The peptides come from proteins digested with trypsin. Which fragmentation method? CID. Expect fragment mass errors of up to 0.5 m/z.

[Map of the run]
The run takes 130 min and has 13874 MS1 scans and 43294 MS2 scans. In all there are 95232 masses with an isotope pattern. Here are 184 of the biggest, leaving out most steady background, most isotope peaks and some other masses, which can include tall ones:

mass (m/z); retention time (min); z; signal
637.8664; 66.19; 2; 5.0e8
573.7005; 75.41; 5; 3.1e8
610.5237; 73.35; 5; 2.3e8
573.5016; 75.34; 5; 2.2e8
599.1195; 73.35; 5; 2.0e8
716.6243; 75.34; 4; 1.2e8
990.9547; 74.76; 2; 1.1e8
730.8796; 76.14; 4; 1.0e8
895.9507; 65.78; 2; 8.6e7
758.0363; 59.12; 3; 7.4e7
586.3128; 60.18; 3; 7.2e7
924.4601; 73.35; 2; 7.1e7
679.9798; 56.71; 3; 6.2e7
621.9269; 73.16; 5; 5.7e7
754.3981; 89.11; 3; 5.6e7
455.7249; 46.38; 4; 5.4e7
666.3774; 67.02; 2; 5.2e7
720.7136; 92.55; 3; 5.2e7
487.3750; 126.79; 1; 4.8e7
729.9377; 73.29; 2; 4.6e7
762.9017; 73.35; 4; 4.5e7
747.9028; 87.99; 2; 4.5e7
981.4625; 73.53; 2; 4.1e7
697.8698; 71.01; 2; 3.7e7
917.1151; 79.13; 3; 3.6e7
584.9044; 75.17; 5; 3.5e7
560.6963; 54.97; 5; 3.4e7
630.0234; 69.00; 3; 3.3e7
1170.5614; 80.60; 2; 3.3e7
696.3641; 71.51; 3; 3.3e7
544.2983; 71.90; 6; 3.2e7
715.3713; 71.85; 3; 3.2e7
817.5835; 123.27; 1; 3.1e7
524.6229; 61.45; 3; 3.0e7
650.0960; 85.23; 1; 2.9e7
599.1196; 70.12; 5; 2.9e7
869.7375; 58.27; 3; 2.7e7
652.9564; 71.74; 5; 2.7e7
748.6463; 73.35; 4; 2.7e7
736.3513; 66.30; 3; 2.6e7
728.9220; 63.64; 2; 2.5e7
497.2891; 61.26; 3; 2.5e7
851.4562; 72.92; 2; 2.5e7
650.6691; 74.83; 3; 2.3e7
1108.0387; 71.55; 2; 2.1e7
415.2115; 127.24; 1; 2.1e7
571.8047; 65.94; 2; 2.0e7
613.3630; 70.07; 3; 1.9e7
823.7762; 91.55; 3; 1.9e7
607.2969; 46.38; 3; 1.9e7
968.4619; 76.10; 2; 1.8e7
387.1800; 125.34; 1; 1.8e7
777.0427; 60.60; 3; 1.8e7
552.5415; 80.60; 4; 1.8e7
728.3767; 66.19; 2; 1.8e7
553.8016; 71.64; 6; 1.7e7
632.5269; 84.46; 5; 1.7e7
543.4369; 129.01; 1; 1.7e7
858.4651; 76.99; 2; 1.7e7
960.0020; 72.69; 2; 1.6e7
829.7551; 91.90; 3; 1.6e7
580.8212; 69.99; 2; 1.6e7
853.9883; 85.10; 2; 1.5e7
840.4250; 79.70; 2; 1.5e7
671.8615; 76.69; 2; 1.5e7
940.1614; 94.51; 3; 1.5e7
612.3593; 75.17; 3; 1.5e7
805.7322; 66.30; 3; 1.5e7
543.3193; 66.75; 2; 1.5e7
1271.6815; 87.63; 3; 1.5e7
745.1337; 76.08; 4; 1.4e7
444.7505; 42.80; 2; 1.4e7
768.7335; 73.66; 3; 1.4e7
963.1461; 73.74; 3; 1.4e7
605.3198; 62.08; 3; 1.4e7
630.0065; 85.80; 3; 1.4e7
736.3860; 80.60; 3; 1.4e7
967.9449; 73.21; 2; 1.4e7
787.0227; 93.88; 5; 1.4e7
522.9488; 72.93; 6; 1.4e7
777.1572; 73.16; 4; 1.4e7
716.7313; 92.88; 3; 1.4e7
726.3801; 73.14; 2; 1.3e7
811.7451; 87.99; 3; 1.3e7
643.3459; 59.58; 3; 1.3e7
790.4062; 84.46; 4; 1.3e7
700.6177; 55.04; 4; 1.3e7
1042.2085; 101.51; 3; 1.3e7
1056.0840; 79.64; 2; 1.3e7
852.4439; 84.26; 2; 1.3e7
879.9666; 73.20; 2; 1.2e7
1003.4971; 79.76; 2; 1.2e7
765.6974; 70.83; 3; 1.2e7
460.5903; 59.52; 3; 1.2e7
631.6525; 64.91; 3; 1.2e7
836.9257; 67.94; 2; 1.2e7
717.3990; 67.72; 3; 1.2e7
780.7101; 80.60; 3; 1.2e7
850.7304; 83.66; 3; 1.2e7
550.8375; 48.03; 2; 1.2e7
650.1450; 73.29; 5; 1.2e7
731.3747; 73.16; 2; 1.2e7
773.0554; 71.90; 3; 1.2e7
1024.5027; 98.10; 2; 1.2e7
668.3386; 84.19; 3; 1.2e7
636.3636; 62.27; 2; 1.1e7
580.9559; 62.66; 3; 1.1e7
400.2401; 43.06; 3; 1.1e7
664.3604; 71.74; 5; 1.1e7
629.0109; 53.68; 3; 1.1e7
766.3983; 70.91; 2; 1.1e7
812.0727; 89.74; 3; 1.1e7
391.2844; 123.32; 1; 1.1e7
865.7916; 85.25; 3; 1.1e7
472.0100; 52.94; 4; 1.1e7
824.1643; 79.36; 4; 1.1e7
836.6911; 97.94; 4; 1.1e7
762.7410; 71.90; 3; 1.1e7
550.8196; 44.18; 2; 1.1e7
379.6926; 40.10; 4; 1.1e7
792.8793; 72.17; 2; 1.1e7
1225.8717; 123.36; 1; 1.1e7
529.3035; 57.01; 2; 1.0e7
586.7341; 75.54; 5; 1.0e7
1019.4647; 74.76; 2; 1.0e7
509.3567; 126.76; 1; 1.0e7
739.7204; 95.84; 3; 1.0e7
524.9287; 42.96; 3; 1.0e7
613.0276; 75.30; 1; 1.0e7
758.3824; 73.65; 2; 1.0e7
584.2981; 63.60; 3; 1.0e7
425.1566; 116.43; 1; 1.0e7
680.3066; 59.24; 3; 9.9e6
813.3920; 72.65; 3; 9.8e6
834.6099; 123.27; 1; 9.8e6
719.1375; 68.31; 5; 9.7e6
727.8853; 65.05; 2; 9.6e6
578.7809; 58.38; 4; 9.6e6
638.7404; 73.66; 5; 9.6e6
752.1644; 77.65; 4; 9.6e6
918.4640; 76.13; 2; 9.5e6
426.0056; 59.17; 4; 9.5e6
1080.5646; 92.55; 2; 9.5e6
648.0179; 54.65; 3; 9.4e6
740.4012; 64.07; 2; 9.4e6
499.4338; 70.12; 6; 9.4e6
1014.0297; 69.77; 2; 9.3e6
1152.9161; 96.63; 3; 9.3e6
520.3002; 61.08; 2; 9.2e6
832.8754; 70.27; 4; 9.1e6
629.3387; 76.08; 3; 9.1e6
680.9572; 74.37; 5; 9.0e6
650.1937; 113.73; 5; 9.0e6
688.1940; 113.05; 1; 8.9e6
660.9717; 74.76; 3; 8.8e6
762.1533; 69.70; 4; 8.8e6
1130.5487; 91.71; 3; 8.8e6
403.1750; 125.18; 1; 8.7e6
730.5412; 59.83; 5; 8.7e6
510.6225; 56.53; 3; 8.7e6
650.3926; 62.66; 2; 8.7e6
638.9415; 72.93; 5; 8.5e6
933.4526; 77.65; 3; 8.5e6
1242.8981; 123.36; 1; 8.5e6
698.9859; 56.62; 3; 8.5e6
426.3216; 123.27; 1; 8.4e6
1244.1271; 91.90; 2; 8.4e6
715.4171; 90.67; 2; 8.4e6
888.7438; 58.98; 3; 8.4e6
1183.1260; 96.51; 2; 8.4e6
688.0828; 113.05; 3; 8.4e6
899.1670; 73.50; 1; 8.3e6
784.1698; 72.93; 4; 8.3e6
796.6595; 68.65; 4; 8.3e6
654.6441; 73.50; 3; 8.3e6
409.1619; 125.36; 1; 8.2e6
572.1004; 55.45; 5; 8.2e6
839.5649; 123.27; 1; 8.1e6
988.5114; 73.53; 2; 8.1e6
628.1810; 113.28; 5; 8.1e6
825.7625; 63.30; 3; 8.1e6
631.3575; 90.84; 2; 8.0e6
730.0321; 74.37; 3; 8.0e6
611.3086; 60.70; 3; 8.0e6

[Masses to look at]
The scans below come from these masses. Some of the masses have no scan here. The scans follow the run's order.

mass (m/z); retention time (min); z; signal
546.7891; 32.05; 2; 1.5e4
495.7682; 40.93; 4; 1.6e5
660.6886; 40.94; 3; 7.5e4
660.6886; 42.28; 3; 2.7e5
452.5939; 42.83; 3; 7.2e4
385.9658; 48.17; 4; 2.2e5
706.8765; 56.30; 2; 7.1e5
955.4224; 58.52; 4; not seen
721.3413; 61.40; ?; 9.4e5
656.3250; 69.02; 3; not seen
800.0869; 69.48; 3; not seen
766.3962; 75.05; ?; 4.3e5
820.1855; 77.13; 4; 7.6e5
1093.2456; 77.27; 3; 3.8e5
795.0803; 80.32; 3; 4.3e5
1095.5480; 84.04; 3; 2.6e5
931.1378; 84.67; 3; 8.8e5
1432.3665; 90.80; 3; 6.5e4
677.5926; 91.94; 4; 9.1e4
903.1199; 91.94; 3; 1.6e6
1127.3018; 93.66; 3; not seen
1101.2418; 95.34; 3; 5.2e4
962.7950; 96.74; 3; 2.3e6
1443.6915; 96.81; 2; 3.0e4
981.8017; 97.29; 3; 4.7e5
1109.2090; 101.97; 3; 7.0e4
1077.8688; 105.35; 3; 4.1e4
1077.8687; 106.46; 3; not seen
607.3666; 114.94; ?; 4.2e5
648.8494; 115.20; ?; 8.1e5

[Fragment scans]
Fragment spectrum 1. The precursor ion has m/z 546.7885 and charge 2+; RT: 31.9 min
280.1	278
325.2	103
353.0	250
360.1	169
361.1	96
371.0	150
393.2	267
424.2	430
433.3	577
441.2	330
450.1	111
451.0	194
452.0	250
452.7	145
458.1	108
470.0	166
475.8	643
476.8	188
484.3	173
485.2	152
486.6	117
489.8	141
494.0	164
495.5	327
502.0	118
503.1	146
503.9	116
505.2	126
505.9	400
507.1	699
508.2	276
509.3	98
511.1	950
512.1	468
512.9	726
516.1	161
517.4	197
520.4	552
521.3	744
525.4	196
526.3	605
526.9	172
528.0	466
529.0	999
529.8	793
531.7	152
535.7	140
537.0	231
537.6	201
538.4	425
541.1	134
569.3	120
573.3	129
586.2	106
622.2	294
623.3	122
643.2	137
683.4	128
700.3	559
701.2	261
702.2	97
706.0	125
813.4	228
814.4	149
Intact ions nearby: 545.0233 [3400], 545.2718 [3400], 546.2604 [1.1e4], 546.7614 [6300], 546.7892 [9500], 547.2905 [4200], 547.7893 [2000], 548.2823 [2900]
Fragment assignments: 458.1: y3 +PWR, 643.2: y5 +AN, 700.3: y6 +G, 813.4: y7 +L, 475.8: y8(2+) +H, 280.1: b3 +AAH, 393.2: b4 +L, 450.1: b5 +G, 521.3: b6 +A, 701.2: y6 M+1, 814.4: y7 M+1
Possible identities:
- AAHLGANPWR	99%

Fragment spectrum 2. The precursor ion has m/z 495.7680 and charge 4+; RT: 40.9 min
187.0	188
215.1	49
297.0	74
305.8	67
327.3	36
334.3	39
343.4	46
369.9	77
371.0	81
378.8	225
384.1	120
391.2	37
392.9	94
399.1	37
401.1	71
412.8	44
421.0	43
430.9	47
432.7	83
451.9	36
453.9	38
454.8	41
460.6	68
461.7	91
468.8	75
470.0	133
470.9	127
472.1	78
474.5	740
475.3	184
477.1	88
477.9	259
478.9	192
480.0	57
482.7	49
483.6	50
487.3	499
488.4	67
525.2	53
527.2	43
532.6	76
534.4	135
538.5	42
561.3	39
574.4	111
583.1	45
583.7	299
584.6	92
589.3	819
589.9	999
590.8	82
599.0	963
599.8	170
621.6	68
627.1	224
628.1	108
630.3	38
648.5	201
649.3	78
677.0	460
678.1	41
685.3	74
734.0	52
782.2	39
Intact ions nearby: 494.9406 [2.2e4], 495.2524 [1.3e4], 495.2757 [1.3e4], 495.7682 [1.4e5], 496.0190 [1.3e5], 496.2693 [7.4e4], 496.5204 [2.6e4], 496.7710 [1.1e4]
Fragment assignments: 401.1: y3 +LLR, 470.0: y7(2+), 534.4: y8(2+) +E, 599.0: y9(2+) +E, 648.5: y10(2+) +V, 432.7: y10(3+), 677.0: y11(2+) +G, 627.1: y15(3+), 215.1: b2 +TL, 685.3: b6, 392.9: b7(2+) +V, 734.0: b12(2+), 187.0: a2
Possible identities:
- TLREQGVEEH[Carbamidomethyl]ETLLLR	35%
- TLREQGVEEHE[Carbamidomethyl]TLLLR	30%
- TLREQGVEE[Carbamidomethyl]HETLLLR	5%
Same sequence; the site is what is uncertain.

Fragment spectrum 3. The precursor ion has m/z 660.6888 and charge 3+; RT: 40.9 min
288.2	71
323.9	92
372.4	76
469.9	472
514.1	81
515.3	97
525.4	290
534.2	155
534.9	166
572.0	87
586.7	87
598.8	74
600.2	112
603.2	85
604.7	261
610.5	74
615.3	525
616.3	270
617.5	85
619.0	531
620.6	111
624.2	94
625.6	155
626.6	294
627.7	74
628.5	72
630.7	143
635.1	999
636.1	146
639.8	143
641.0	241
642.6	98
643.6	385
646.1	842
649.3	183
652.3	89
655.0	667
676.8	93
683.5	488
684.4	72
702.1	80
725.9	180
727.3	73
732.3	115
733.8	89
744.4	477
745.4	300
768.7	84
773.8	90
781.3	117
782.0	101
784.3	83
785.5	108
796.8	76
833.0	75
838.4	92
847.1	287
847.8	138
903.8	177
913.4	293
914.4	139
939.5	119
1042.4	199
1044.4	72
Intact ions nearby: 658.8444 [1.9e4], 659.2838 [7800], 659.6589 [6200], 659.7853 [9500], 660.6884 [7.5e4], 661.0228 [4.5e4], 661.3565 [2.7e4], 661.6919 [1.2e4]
Fragment assignments: 288.2: y2 +LR, 615.3: y5 +TLL, 744.4: y6 +E, 469.9: y7(2+) +H[Carbamidomethyl], 534.2: y8(2+) +E, 598.8: y9(2+) +E, 676.8: y11(2+) +GV, 628.5: b5, 784.3: b7 +GV, 913.4: b8 +E, 1042.4: b9 +E, 619.0: b10(2+) +H[Carbamidomethyl], 683.5: b11(2+) +E, 733.8: b12(2+) +T, 847.1: b14(2+) +LL, 727.3: y6-NH3, 655.0: precursor-H2O(3+), 616.3: y5 M+1, 745.4: y6 M+1, 914.4: b8 M+1
Possible identities:
- TLREQGVEEH[Carbamidomethyl]ETLLLR	90%

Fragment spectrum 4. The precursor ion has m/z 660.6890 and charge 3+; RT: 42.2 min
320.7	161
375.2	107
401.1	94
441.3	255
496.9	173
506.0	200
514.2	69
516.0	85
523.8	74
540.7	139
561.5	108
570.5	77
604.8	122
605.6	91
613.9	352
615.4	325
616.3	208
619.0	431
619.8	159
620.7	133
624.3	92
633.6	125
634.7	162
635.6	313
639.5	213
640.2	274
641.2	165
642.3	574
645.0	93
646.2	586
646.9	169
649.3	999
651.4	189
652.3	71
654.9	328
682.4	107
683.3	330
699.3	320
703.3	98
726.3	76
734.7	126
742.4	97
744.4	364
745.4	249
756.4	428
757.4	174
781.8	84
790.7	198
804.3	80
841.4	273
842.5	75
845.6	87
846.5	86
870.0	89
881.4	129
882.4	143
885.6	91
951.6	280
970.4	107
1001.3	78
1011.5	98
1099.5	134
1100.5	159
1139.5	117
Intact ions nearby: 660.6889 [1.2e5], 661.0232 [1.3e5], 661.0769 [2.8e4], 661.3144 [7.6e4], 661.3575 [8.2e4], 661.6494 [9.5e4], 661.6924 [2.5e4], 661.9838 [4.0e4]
Fragment assignments: 401.1: y3 +LLR, 514.2: y4 +L, 615.4: y5 +T, 744.4: y6 +E, 881.4: y7 +H, 441.3: y7(2+), 506.0: y8(2+) +E, 1139.5: y9 +E, 742.4: b6, 841.4: b7 +V, 970.4: b8 +E, 1099.5: b9 +E, 619.0: b10(2+) +H, 683.3: b11(2+) +E, 790.7: b13(2+) +TL, 726.3: y6-H2O, 654.9: precursor-H2O(3+), 842.5: b7 M+1
Possible identities:
- [Carbamidomethyl]-TLREQGVEEHETLLLR	45%
- TLRE[Carbamidomethyl]QGVEEHETLLLR	15%
Same sequence; the site is what is uncertain.

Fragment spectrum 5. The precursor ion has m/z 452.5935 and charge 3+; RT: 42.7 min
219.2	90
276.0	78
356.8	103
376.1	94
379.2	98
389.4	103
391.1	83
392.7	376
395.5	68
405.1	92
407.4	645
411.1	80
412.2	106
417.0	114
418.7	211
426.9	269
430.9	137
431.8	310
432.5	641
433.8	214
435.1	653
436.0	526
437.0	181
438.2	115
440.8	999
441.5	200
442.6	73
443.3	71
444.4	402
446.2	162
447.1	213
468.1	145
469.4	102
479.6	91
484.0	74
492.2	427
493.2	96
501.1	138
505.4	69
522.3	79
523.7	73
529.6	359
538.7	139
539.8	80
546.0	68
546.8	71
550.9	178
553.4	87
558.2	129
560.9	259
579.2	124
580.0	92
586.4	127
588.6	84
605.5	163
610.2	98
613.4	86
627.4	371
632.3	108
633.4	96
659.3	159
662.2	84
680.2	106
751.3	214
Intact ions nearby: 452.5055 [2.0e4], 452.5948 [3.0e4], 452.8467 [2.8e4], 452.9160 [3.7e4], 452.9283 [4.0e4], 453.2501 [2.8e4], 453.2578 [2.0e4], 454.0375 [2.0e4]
Fragment assignments: 276.0: y2 +EK, 680.2: y5 +EFK, 751.3: y6 +A, 376.1: y6(2+), 432.5: y7(2+) +L, 553.4: y9(2+) +QI, 379.2: b3 +HLQ, 492.2: b4 +I, 605.5: b10(2+) or b5, 493.2: b4 M+1
Possible identities:
- HLQILAEFKEK	99%

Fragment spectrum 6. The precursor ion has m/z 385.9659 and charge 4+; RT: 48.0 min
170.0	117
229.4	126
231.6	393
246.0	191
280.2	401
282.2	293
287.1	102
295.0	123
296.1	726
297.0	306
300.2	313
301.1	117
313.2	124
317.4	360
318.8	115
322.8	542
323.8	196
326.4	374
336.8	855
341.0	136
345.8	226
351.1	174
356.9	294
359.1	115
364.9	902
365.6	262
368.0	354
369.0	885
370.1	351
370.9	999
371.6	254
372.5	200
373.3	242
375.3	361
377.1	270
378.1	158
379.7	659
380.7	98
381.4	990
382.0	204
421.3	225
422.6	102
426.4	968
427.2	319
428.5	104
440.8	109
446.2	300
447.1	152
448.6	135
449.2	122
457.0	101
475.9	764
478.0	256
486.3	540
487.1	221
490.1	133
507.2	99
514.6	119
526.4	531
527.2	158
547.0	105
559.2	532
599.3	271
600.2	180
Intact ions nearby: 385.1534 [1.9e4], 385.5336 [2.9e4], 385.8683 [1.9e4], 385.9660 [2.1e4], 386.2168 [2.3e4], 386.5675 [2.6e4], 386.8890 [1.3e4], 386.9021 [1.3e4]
Fragment assignments: 507.2: y4, 426.4: y7(2+) +AC[Carbamidomethyl]I, 475.9: y8(2+) +V, 526.4: y9(2+) +T, 377.1: b3 +GRY, 345.8: b6(2+) +LTV, 381.4: b7(2+) +A
Possible identities:
- GRYLTVAC[Carbamidomethyl]IFRGK	90%

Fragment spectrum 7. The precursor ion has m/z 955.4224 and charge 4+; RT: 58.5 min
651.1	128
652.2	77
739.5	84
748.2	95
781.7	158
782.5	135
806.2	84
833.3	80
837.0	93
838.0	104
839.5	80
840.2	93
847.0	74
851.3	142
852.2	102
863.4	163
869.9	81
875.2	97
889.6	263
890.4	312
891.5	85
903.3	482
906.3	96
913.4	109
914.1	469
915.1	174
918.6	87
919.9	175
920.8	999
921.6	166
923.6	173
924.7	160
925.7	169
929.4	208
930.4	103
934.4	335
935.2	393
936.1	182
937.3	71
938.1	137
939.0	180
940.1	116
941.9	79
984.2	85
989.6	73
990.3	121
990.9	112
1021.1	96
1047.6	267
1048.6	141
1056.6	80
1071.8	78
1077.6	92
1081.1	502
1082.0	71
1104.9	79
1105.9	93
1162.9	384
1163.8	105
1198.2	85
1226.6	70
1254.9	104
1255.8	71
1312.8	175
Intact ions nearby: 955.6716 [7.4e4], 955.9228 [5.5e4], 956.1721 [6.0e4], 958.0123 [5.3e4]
Fragment assignments: 839.5: y14(2+), 1047.6: y17(2+) +WET, 1104.9: y18(2+) +D, 1162.9: y19(2+) +D, 1198.2: y20(2+) +A, 1312.8: y23(2+) +DGG, 914.1: y24(3+) +D, 651.1: b7, 851.3: b9 +SI, 806.2: b17(2+), 863.4: b18(2+) +D, 1021.1: b20(2+) +WE, 1071.8: b21(2+) +T, 833.3: b9-H2O, 934.4: b10-H2O, 990.3: y26(3+) or y8
Possible identities:
- ASAGH[Carbamidomethyl]AVSITQDDGGADDWETDPDFVNDVSEKEQR	15%
- [Carbamidomethyl]-ASAGHAVSITQDDGGADDWETDPDFVNDVSEKEQR	15%
Same sequence; the site is what is uncertain.

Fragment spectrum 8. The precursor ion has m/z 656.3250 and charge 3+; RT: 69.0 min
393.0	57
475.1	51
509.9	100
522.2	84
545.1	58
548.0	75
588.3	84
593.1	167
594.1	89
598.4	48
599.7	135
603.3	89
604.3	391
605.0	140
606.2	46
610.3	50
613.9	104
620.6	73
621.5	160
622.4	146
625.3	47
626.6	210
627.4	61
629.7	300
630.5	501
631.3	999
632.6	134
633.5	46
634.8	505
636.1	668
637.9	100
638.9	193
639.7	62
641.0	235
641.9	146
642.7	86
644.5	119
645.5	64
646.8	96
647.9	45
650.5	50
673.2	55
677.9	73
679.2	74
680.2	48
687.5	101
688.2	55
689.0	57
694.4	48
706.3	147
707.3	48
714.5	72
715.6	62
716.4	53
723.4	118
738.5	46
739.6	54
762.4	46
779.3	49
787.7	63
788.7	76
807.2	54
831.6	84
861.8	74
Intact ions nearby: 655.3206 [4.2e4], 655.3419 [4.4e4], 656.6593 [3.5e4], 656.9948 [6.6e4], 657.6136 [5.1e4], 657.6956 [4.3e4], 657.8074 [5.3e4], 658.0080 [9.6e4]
Fragment assignments: 522.2: y4, 593.1: y5 +A, 706.3: y6 +L, 509.9: b8(2+), 631.3: b10(2+) +NE, 723.4: b12(2+) +LA, 707.3: y6 M+1
Possible identities:
- TDRQFQELNELAEFAR	90%

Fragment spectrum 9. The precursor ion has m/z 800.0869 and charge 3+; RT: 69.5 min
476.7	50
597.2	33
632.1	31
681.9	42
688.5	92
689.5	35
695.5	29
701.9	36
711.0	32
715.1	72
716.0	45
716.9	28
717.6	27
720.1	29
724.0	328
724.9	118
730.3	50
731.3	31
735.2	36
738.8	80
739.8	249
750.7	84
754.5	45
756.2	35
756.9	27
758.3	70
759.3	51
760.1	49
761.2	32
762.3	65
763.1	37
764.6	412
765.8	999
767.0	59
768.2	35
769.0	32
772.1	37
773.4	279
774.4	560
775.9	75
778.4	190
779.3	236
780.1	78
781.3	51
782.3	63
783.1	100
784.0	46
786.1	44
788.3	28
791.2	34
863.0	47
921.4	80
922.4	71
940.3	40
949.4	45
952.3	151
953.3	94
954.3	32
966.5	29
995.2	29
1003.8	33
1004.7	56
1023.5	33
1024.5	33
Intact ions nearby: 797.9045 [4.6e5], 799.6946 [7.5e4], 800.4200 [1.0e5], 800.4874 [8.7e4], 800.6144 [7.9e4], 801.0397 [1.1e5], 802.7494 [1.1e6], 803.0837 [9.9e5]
Fragment assignments: 754.5: y6, 952.3: y8 +PT, 1023.5: y9 +A, 739.8: y13(2+), 695.5: b6, 921.4: b8 +LI, 688.5: b12(2+), 724.0: b13(2+) +A, 953.3: y8 M+1
Possible identities:
- [Carbamidomethyl]-GRPVPMLIPDELAPTYSLDTR	35%

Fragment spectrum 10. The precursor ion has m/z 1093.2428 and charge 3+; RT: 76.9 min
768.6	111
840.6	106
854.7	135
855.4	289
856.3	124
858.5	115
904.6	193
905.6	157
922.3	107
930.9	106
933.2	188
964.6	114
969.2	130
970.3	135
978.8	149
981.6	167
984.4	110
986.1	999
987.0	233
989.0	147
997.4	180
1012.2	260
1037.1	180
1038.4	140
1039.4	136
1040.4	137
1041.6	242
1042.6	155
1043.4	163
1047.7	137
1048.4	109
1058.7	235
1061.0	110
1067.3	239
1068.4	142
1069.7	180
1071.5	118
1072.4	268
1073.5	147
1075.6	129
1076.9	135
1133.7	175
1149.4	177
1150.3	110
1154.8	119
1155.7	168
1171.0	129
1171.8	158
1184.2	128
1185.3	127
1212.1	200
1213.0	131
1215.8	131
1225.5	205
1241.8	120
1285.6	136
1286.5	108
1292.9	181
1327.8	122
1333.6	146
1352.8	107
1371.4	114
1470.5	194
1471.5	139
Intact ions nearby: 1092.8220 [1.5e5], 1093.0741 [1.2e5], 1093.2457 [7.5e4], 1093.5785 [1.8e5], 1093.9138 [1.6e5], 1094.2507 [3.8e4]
Fragment assignments: 855.4: y7, 970.3: y8 +D, 1285.6: y11 +TVD, 1470.5: y13 +GQ, 904.6: b16(2+), 933.2: b17(2+) +G, 1047.7: b19(2+) +QT, 1154.8: b21(2+) +VD, 1212.1: b22(2+) +D, 856.3: y7 M+1, 1286.5: y11 M+1, 1471.5: y13 M+1
Possible identities:
- [Carbamidomethyl]-KNIILEEGKEILVGDVGQTVDDPYTTFVK	15%
- KNIILEEGKEILVGD[Carbamidomethyl]VGQTVDDPYTTFVK	10%
- KNIILEEGKE[Carbamidomethyl]ILVGDVGQTVDDPYTTFVK	5%
Same sequence; the site is what is uncertain.

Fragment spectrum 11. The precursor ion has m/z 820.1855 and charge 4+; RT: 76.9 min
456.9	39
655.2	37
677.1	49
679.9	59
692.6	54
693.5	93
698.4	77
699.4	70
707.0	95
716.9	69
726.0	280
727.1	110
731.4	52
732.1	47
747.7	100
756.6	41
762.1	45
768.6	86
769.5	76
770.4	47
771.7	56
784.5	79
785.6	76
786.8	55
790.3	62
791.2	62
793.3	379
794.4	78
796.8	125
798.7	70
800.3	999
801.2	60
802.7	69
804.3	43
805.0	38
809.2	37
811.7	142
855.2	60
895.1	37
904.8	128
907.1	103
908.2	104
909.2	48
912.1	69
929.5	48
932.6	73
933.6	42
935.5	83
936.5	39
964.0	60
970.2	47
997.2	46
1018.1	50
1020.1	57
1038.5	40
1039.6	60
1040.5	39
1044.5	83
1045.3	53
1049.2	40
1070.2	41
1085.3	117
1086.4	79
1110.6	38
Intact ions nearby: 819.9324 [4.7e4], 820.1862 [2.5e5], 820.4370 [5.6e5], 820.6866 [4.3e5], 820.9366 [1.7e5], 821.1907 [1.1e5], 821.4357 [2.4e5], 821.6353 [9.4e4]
Fragment assignments: nothing assigned
Possible identities: none found

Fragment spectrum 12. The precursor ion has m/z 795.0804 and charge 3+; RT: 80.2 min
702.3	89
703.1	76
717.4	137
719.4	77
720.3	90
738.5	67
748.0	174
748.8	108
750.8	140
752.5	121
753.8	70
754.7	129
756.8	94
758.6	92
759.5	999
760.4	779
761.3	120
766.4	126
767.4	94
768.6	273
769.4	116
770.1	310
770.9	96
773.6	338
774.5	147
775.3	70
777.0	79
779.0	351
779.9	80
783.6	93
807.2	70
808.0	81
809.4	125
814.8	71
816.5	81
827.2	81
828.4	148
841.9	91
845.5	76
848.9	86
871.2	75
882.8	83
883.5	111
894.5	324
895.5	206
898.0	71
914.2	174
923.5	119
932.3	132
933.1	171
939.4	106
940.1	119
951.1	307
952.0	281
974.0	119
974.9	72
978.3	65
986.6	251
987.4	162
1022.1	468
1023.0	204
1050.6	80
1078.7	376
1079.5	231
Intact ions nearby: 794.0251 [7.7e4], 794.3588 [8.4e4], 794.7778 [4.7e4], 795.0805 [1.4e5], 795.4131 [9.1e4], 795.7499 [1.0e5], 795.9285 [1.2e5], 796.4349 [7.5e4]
Fragment assignments: 779.0: y15(2+), 894.5: y17(2+) +C[Carbamidomethyl]A, 951.1: y18(2+) +I, 1022.1: y20(2+) +AA, 1078.7: y21(2+) +I, 738.5: b7-H2O
Possible identities:
- [Carbamidomethyl]-GLIAAIC[Carbamidomethyl]AGPTALLAHEVGFGC[Carbamidomethyl]K	30%

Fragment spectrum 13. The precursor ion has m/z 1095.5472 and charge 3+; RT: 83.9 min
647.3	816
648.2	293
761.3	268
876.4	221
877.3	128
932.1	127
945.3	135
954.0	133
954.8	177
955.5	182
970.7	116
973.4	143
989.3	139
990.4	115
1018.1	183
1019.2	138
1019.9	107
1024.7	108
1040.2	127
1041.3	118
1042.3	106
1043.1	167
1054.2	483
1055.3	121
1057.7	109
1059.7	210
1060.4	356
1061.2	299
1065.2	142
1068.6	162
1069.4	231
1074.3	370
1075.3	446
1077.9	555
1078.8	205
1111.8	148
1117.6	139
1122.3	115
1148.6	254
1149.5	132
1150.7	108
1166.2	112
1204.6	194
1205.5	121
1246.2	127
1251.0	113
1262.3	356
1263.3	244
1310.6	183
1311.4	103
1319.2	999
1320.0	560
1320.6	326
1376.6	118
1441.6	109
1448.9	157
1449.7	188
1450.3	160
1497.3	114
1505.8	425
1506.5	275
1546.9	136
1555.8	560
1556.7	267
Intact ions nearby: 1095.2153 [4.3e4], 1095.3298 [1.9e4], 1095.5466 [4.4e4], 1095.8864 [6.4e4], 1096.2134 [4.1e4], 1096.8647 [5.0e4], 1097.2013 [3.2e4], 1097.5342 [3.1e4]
Fragment assignments: 647.3: y5, 761.3: y6 +N, 876.4: y7 +D, 989.3: y8 +L, 1117.6: y9 +Q, 1376.6: y11 +MQ, 1166.2: y20(2+), 1310.6: b12, 1019.9: b19(2+), 1204.6: b22(2+) +QQL, 1262.3: b23(2+) +D, 1319.2: b24(2+) +N, 1505.8: b27(2+) +PYI, 648.2: y5 M+1, 877.3: y7 M+1, 1311.4: b12 M+1
Possible identities:
- NEANDPALKDELLAEANVMQQLDNPYIVR selected as M+1	90%

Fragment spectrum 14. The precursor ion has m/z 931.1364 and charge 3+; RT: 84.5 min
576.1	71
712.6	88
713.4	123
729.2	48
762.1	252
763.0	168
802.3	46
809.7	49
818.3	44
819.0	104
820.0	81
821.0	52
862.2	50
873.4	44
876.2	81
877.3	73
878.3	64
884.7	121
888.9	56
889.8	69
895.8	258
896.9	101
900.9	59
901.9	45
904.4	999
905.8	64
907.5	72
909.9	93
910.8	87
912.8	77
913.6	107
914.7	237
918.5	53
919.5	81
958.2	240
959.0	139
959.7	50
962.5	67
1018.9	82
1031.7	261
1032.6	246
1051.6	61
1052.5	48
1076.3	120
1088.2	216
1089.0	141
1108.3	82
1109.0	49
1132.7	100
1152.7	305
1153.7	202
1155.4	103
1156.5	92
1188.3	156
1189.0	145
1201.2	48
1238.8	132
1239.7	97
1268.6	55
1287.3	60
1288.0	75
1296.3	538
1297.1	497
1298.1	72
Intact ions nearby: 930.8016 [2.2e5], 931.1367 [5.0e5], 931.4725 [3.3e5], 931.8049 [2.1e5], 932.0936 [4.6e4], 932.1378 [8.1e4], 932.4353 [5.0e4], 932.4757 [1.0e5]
Fragment assignments: 873.4: y8, 1155.4: y11 +PAN, 1268.6: y12 +L, 713.4: y13(2+) +R, 884.7: y16(2+) +EDV, 958.2: y17(2+) +F, 1031.7: y18(2+) +F, 1088.2: y19(2+) +L, 1152.7: y20(2+) +E, 1188.3: y21(2+) +A, 1238.8: y22(2+) +T, 1296.3: y23(2+) +D, 729.2: b7, 762.1: b13(2+), 959.7: b17(2+), 1051.6: b19(2+) +AL, 1108.3: b20(2+) +L, 1201.2: b22(2+) +GE, 1156.5: y11 M+1
Possible identities:
- AQDTAELFFEDVRLPANALLGEENK selected as M+1	90%

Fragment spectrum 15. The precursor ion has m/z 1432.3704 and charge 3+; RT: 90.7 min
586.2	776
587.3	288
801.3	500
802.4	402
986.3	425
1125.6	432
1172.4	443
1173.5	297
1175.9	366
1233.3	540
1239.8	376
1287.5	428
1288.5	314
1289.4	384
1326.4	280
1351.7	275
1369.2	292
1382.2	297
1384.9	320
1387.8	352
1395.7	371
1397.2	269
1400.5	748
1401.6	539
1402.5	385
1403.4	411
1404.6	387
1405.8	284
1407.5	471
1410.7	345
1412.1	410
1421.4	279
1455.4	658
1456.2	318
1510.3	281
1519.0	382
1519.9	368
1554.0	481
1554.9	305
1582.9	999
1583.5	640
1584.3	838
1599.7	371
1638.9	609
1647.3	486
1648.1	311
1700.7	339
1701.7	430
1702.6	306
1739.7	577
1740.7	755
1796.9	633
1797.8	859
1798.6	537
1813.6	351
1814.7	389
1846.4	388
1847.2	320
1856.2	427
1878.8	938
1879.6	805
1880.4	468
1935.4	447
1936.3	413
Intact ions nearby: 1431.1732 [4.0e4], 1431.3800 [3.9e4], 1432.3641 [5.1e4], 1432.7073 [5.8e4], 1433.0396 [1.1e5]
Fragment assignments: 586.2: y5, 801.3: y8 +GGT, 1172.4: y11 +EEL, 1287.5: y12 +D, 1400.5: y13 +L, 1599.7: y15 +AQ, 1700.7: y16 +T, 1813.6: y17 +L, 1519.0: y29(2+), 1554.0: y30(2+) +A, 1582.9: y31(2+) +G, 1647.3: y32(2+) +Q, 1739.7: y33(2+) +W, 1796.9: y34(2+) +N, 1878.8: y35(2+) +Y, 1935.4: y36(2+) +I, 1351.7: y26-H2O(2+), 1846.4: b35-H2O(2+), 587.3: y5 M+1, 1173.5: y11 M+1, 1288.5: y12 M+1, 1401.6: y13 M+1, 1701.7: y16 M+1, 1814.7: y17 M+1
Possible identities:
- QGQIIYNWQGAQSTQDEVAASAILTAQLDEELGGTPVQSR plus a sodium ion in place of a proton (+21.982 Da), site not determined	40%

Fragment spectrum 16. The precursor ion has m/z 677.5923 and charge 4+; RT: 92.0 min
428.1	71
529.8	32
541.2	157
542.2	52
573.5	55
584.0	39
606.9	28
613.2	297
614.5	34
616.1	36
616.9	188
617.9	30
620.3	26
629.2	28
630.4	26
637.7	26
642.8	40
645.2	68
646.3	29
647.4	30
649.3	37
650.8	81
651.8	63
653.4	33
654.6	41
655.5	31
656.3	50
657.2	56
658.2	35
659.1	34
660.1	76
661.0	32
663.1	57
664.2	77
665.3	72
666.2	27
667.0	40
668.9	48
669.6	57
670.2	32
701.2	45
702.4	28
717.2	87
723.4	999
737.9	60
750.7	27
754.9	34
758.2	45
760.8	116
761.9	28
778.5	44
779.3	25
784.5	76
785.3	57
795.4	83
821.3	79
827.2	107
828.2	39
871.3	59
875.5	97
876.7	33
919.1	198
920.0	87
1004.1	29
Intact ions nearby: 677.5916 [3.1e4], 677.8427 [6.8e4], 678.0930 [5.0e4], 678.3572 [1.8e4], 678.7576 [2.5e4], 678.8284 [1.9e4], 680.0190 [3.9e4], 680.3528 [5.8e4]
Fragment assignments: 616.9: y11(2+), 795.4: y14(2+) +DEL, 875.5: y15(2+) +C[Carbamidomethyl], 919.1: y16(2+) +S, 613.2: y16(3+), 650.8: y17(3+) +L, 723.4: y19(3+) +C[Carbamidomethyl]G, 760.8: y20(3+) +I, 827.2: y22(3+) +QA, 428.1: b4, 541.2: b5 +I, 701.2: b6 +C[Carbamidomethyl], 871.3: b8 +GL, 542.2: b5 M+1
Possible identities:
- DLQAIC[Carbamidomethyl]GLSC[Carbamidomethyl]DELSSMVLELKGLR	99%

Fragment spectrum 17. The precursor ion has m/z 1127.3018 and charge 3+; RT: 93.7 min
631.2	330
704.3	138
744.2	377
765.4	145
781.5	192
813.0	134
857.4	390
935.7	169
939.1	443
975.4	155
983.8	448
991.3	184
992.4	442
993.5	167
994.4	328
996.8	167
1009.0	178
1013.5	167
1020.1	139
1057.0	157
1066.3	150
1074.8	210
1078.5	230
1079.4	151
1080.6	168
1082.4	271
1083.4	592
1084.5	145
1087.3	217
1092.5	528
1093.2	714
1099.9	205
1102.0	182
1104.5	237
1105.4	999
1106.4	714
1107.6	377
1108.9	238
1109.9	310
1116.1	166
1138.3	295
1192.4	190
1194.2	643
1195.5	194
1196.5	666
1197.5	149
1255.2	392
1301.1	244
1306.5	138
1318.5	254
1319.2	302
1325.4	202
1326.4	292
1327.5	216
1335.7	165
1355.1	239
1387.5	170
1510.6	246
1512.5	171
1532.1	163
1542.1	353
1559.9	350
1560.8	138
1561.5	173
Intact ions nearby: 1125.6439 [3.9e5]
Fragment assignments: 631.2: y5, 744.2: y6 +L, 857.4: y7 +L, 1082.4: y9 +PQ, 1196.5: y10 +N, 1510.6: y13 +GQE, 996.8: y17(2+), 1194.2: y21(2+), 992.4: b9, 1105.4: b10 +L, 1092.5: b20(2+), 1318.5: b24(2+), 1559.9: b28(2+), 975.4: b9-NH3, 993.5: b9 M+1, 1106.4: b10 M+1
Possible identities:
- QVIQQNPALLPALLQQLGQENPQLLQQISR selected as M+1	75%

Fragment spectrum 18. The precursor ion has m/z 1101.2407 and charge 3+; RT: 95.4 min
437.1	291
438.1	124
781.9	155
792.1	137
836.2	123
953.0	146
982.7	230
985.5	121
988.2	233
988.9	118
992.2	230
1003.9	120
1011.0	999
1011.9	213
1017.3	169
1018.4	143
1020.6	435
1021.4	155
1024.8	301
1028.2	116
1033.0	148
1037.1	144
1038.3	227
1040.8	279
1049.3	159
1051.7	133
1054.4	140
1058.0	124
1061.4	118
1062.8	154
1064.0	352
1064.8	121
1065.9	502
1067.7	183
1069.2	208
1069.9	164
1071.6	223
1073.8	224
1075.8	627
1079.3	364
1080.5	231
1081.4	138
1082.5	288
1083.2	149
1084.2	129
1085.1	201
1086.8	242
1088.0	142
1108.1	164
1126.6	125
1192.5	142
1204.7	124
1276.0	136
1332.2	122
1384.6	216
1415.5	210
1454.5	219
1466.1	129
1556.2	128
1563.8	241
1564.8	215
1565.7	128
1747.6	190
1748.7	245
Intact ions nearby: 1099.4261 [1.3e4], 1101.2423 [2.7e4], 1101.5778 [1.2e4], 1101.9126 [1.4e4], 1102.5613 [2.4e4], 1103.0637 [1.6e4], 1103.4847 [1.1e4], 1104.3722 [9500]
Fragment assignments: nothing assigned
Possible identities: no peptide assigned

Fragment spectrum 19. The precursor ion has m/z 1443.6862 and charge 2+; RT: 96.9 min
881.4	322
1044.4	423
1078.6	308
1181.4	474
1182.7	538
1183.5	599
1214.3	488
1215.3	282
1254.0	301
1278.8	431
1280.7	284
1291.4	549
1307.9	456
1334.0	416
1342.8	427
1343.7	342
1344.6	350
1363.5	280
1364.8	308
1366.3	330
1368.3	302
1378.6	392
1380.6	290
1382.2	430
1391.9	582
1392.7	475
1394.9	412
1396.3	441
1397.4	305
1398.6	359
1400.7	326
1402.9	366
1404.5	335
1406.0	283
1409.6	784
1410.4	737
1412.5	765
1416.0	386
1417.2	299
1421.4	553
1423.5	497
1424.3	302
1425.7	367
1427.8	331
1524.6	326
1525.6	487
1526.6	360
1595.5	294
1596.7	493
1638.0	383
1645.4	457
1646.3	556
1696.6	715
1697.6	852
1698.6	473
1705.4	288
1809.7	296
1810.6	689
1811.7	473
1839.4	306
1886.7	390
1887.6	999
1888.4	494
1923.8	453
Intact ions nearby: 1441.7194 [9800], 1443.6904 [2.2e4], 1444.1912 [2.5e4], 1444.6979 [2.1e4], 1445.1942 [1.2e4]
Fragment assignments: 881.4: y8, 1044.4: y9 +Y, 1181.4: y10 +H, 1280.7: y11 +V, 1409.6: y12 +E, 1524.6: y13 +D, 1595.5: y14 +A, 1696.6: y15 +T, 1809.7: y16 +I, 1342.8: y23(2+), 1291.4: b11, 1705.4: b15, 1410.4: y12 M+1, 1697.6: y15 M+1
Possible identities:
- SDEENLFEIITADEVHYYLQAATSK	90%

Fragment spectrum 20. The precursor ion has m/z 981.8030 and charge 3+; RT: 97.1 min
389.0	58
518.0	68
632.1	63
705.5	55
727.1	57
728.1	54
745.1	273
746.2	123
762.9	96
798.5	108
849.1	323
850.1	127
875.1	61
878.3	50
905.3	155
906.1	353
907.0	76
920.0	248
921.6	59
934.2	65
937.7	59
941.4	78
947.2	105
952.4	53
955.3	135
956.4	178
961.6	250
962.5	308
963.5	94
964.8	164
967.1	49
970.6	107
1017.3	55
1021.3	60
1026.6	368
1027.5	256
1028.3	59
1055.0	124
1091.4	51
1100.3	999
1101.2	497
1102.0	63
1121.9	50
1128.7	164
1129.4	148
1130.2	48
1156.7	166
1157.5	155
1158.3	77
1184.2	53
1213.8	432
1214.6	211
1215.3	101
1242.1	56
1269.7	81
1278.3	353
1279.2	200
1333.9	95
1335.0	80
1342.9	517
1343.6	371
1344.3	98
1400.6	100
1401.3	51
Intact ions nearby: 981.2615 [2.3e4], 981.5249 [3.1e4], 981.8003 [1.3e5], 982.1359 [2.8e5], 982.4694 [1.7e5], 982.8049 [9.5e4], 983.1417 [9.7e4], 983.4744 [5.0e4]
Fragment assignments: 705.5: y12(2+), 762.9: y13(2+) +D, 798.5: y14(2+) +A, 849.1: y15(2+) +T, 905.3: y16(2+) +I, 1026.6: y18(2+) +EI, 1100.3: y19(2+) +F, 1156.7: y20(2+) +L, 1213.8: y21(2+) +N, 1278.3: y22(2+) +E, 1342.9: y23(2+) +E, 1400.6: y24(2+) +D, 389.0: b3 +[Carbamidomethyl]-SDE, 632.1: b5 +EN, 745.1: b6 +L, 1021.3: b8 +FE, 1269.7: b21(2+), 1333.9: y23-H2O(2+), 746.2: b6 M+1
Possible identities:
- [Carbamidomethyl]-SDEENLFEIITADEVHYYLQAATSK	70%
- SD[Carbamidomethyl]EENLFEIITADEVHYYLQAATSK	10%
Same sequence; the site is what is uncertain.

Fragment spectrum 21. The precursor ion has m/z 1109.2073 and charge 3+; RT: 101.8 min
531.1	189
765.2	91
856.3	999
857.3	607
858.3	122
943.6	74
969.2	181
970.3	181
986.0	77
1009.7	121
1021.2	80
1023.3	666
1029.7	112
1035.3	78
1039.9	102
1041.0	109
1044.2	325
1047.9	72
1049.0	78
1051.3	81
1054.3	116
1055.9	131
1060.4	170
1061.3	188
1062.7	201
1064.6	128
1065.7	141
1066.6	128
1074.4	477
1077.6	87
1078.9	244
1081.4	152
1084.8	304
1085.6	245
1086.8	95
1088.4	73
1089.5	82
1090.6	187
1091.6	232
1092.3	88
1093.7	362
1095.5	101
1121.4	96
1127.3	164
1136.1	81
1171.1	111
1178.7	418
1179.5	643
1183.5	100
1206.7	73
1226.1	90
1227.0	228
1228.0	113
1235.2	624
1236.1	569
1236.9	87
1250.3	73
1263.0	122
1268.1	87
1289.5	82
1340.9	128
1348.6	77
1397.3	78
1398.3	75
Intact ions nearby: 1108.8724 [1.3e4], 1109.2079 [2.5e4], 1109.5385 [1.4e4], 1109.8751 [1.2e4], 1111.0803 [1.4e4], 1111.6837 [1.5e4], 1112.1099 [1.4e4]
Fragment assignments: 531.1: y4, 856.3: y7 +PLD, 1121.4: b10, 1178.7: b21(2+), 1235.2: b22(2+) +L, 1179.5: y10-NH3, 1055.9: b19-H2O(2+), 1226.1: b22-H2O(2+), 857.3: y7 M+1
Possible identities:
- ELGFSSNLLC[Carbamidomethyl]SSC[Carbamidomethyl]DLLGQFNLLPLDPVC[Carbamidomethyl]R selected as M+1	50%

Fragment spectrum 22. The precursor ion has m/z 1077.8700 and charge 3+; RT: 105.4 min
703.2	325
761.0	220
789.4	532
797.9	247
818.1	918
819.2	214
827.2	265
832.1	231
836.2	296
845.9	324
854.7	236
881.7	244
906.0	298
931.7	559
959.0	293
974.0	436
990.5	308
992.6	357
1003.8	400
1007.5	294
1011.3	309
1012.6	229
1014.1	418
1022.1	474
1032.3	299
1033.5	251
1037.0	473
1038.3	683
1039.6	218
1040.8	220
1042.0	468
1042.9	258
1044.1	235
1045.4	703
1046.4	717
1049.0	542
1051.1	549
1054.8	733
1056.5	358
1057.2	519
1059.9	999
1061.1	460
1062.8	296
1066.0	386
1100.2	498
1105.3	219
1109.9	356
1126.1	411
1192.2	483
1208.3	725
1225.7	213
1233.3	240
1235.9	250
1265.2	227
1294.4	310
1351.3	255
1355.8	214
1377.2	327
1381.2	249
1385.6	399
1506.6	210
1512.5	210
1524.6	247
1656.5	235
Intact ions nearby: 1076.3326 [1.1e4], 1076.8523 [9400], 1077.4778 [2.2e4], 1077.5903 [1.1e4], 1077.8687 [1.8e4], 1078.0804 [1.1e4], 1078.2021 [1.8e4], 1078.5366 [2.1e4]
Fragment assignments: 703.2: y5, 818.1: y6 +D, 1045.4: y8 +NI, 1192.2: y9 +F, 1524.6: y13, 797.9: b14(2+), 854.7: b15(2+) +I, 1265.2: b23(2+), 1385.6: b25(2+) +QI, 1506.6: y13-H2O
Possible identities:
- EDPLKDLNDLAQELISSGTFNIDQIEE[Carbamidomethyl]K	20%
- EDPLKDLNDLAQELISSGTFNIDQIE[Carbamidomethyl]EK	20%
Same sequence; the site is what is uncertain.

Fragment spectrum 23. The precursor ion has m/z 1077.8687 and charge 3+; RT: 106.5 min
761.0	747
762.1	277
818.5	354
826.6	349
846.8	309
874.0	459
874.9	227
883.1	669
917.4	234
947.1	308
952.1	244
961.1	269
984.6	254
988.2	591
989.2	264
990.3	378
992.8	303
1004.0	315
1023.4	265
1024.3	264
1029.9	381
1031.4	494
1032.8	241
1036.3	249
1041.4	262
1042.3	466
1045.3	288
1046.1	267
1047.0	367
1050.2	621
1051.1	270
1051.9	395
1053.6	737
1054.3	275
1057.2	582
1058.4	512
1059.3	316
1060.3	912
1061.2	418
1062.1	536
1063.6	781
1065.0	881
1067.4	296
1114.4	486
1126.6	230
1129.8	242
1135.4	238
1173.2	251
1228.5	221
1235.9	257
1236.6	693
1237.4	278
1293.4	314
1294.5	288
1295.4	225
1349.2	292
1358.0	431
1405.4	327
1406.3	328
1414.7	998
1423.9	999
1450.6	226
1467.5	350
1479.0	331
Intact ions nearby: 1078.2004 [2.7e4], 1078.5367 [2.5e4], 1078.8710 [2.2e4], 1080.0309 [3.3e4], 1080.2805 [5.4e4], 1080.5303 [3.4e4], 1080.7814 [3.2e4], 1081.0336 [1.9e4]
Fragment assignments: nothing assigned
Possible identities: unidentified

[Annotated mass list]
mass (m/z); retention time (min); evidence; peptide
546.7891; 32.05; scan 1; AAHLGANPWR
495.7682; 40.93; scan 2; TLREQGVEEH[Carbamidomethyl]ETLLLR (only a guess)
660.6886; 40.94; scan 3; TLREQGVEEH[Carbamidomethyl]ETLLLR
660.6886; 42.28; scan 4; [Carbamidomethyl]-TLREQGVEEHETLLLR (only a guess)
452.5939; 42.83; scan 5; HLQILAEFKEK
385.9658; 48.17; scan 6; GRYLTVAC[Carbamidomethyl]IFRGK
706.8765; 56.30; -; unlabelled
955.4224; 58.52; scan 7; ASAGH[Carbamidomethyl]AVSITQDDGGADDWETDPDFVNDVSEKEQR (only a guess)
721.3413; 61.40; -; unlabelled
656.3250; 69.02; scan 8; TDRQFQELNELAEFAR
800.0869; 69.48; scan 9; [Carbamidomethyl]-GRPVPMLIPDELAPTYSLDTR (only a guess)
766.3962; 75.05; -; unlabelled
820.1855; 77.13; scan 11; unlabelled
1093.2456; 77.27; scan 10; [Carbamidomethyl]-KNIILEEGKEILVGDVGQTVDDPYTTFVK (only a guess)
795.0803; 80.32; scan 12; [Carbamidomethyl]-GLIAAIC[Carbamidomethyl]AGPTALLAHEVGFGC[Carbamidomethyl]K (only a guess)
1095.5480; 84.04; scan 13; NEANDPALKDELLAEANVMQQLDNPYIVR selected as M+1
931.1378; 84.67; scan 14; AQDTAELFFEDVRLPANALLGEENK selected as M+1
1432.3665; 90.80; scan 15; QGQIIYNWQGAQSTQDEVAASAILTAQLDEELGGTPVQSR + a sodium ion in place of a proton (+21.982 Da) (site open) (only a guess)
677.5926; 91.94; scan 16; DLQAIC[Carbamidomethyl]GLSC[Carbamidomethyl]DELSSMVLELKGLR
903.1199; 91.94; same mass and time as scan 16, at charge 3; DLQAIC[Carbamidomethyl]GLSC[Carbamidomethyl]DELSSMVLELKGLR
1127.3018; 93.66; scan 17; QVIQQNPALLPALLQQLGQENPQLLQQISR selected as M+1 (uncertain)
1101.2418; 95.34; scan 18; unlabelled
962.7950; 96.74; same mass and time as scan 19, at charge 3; SDEENLFEIITADEVHYYLQAATSK
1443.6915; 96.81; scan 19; SDEENLFEIITADEVHYYLQAATSK
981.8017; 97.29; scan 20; [Carbamidomethyl]-SDEENLFEIITADEVHYYLQAATSK (uncertain)
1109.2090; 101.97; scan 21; ELGFSSNLLC[Carbamidomethyl]SSC[Carbamidomethyl]DLLGQFNLLPLDPVC[Carbamidomethyl]R selected as M+1 (only a guess)
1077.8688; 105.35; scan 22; EDPLKDLNDLAQELISSGTFNIDQIEE[Carbamidomethyl]K (only a guess)
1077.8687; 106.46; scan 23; unlabelled
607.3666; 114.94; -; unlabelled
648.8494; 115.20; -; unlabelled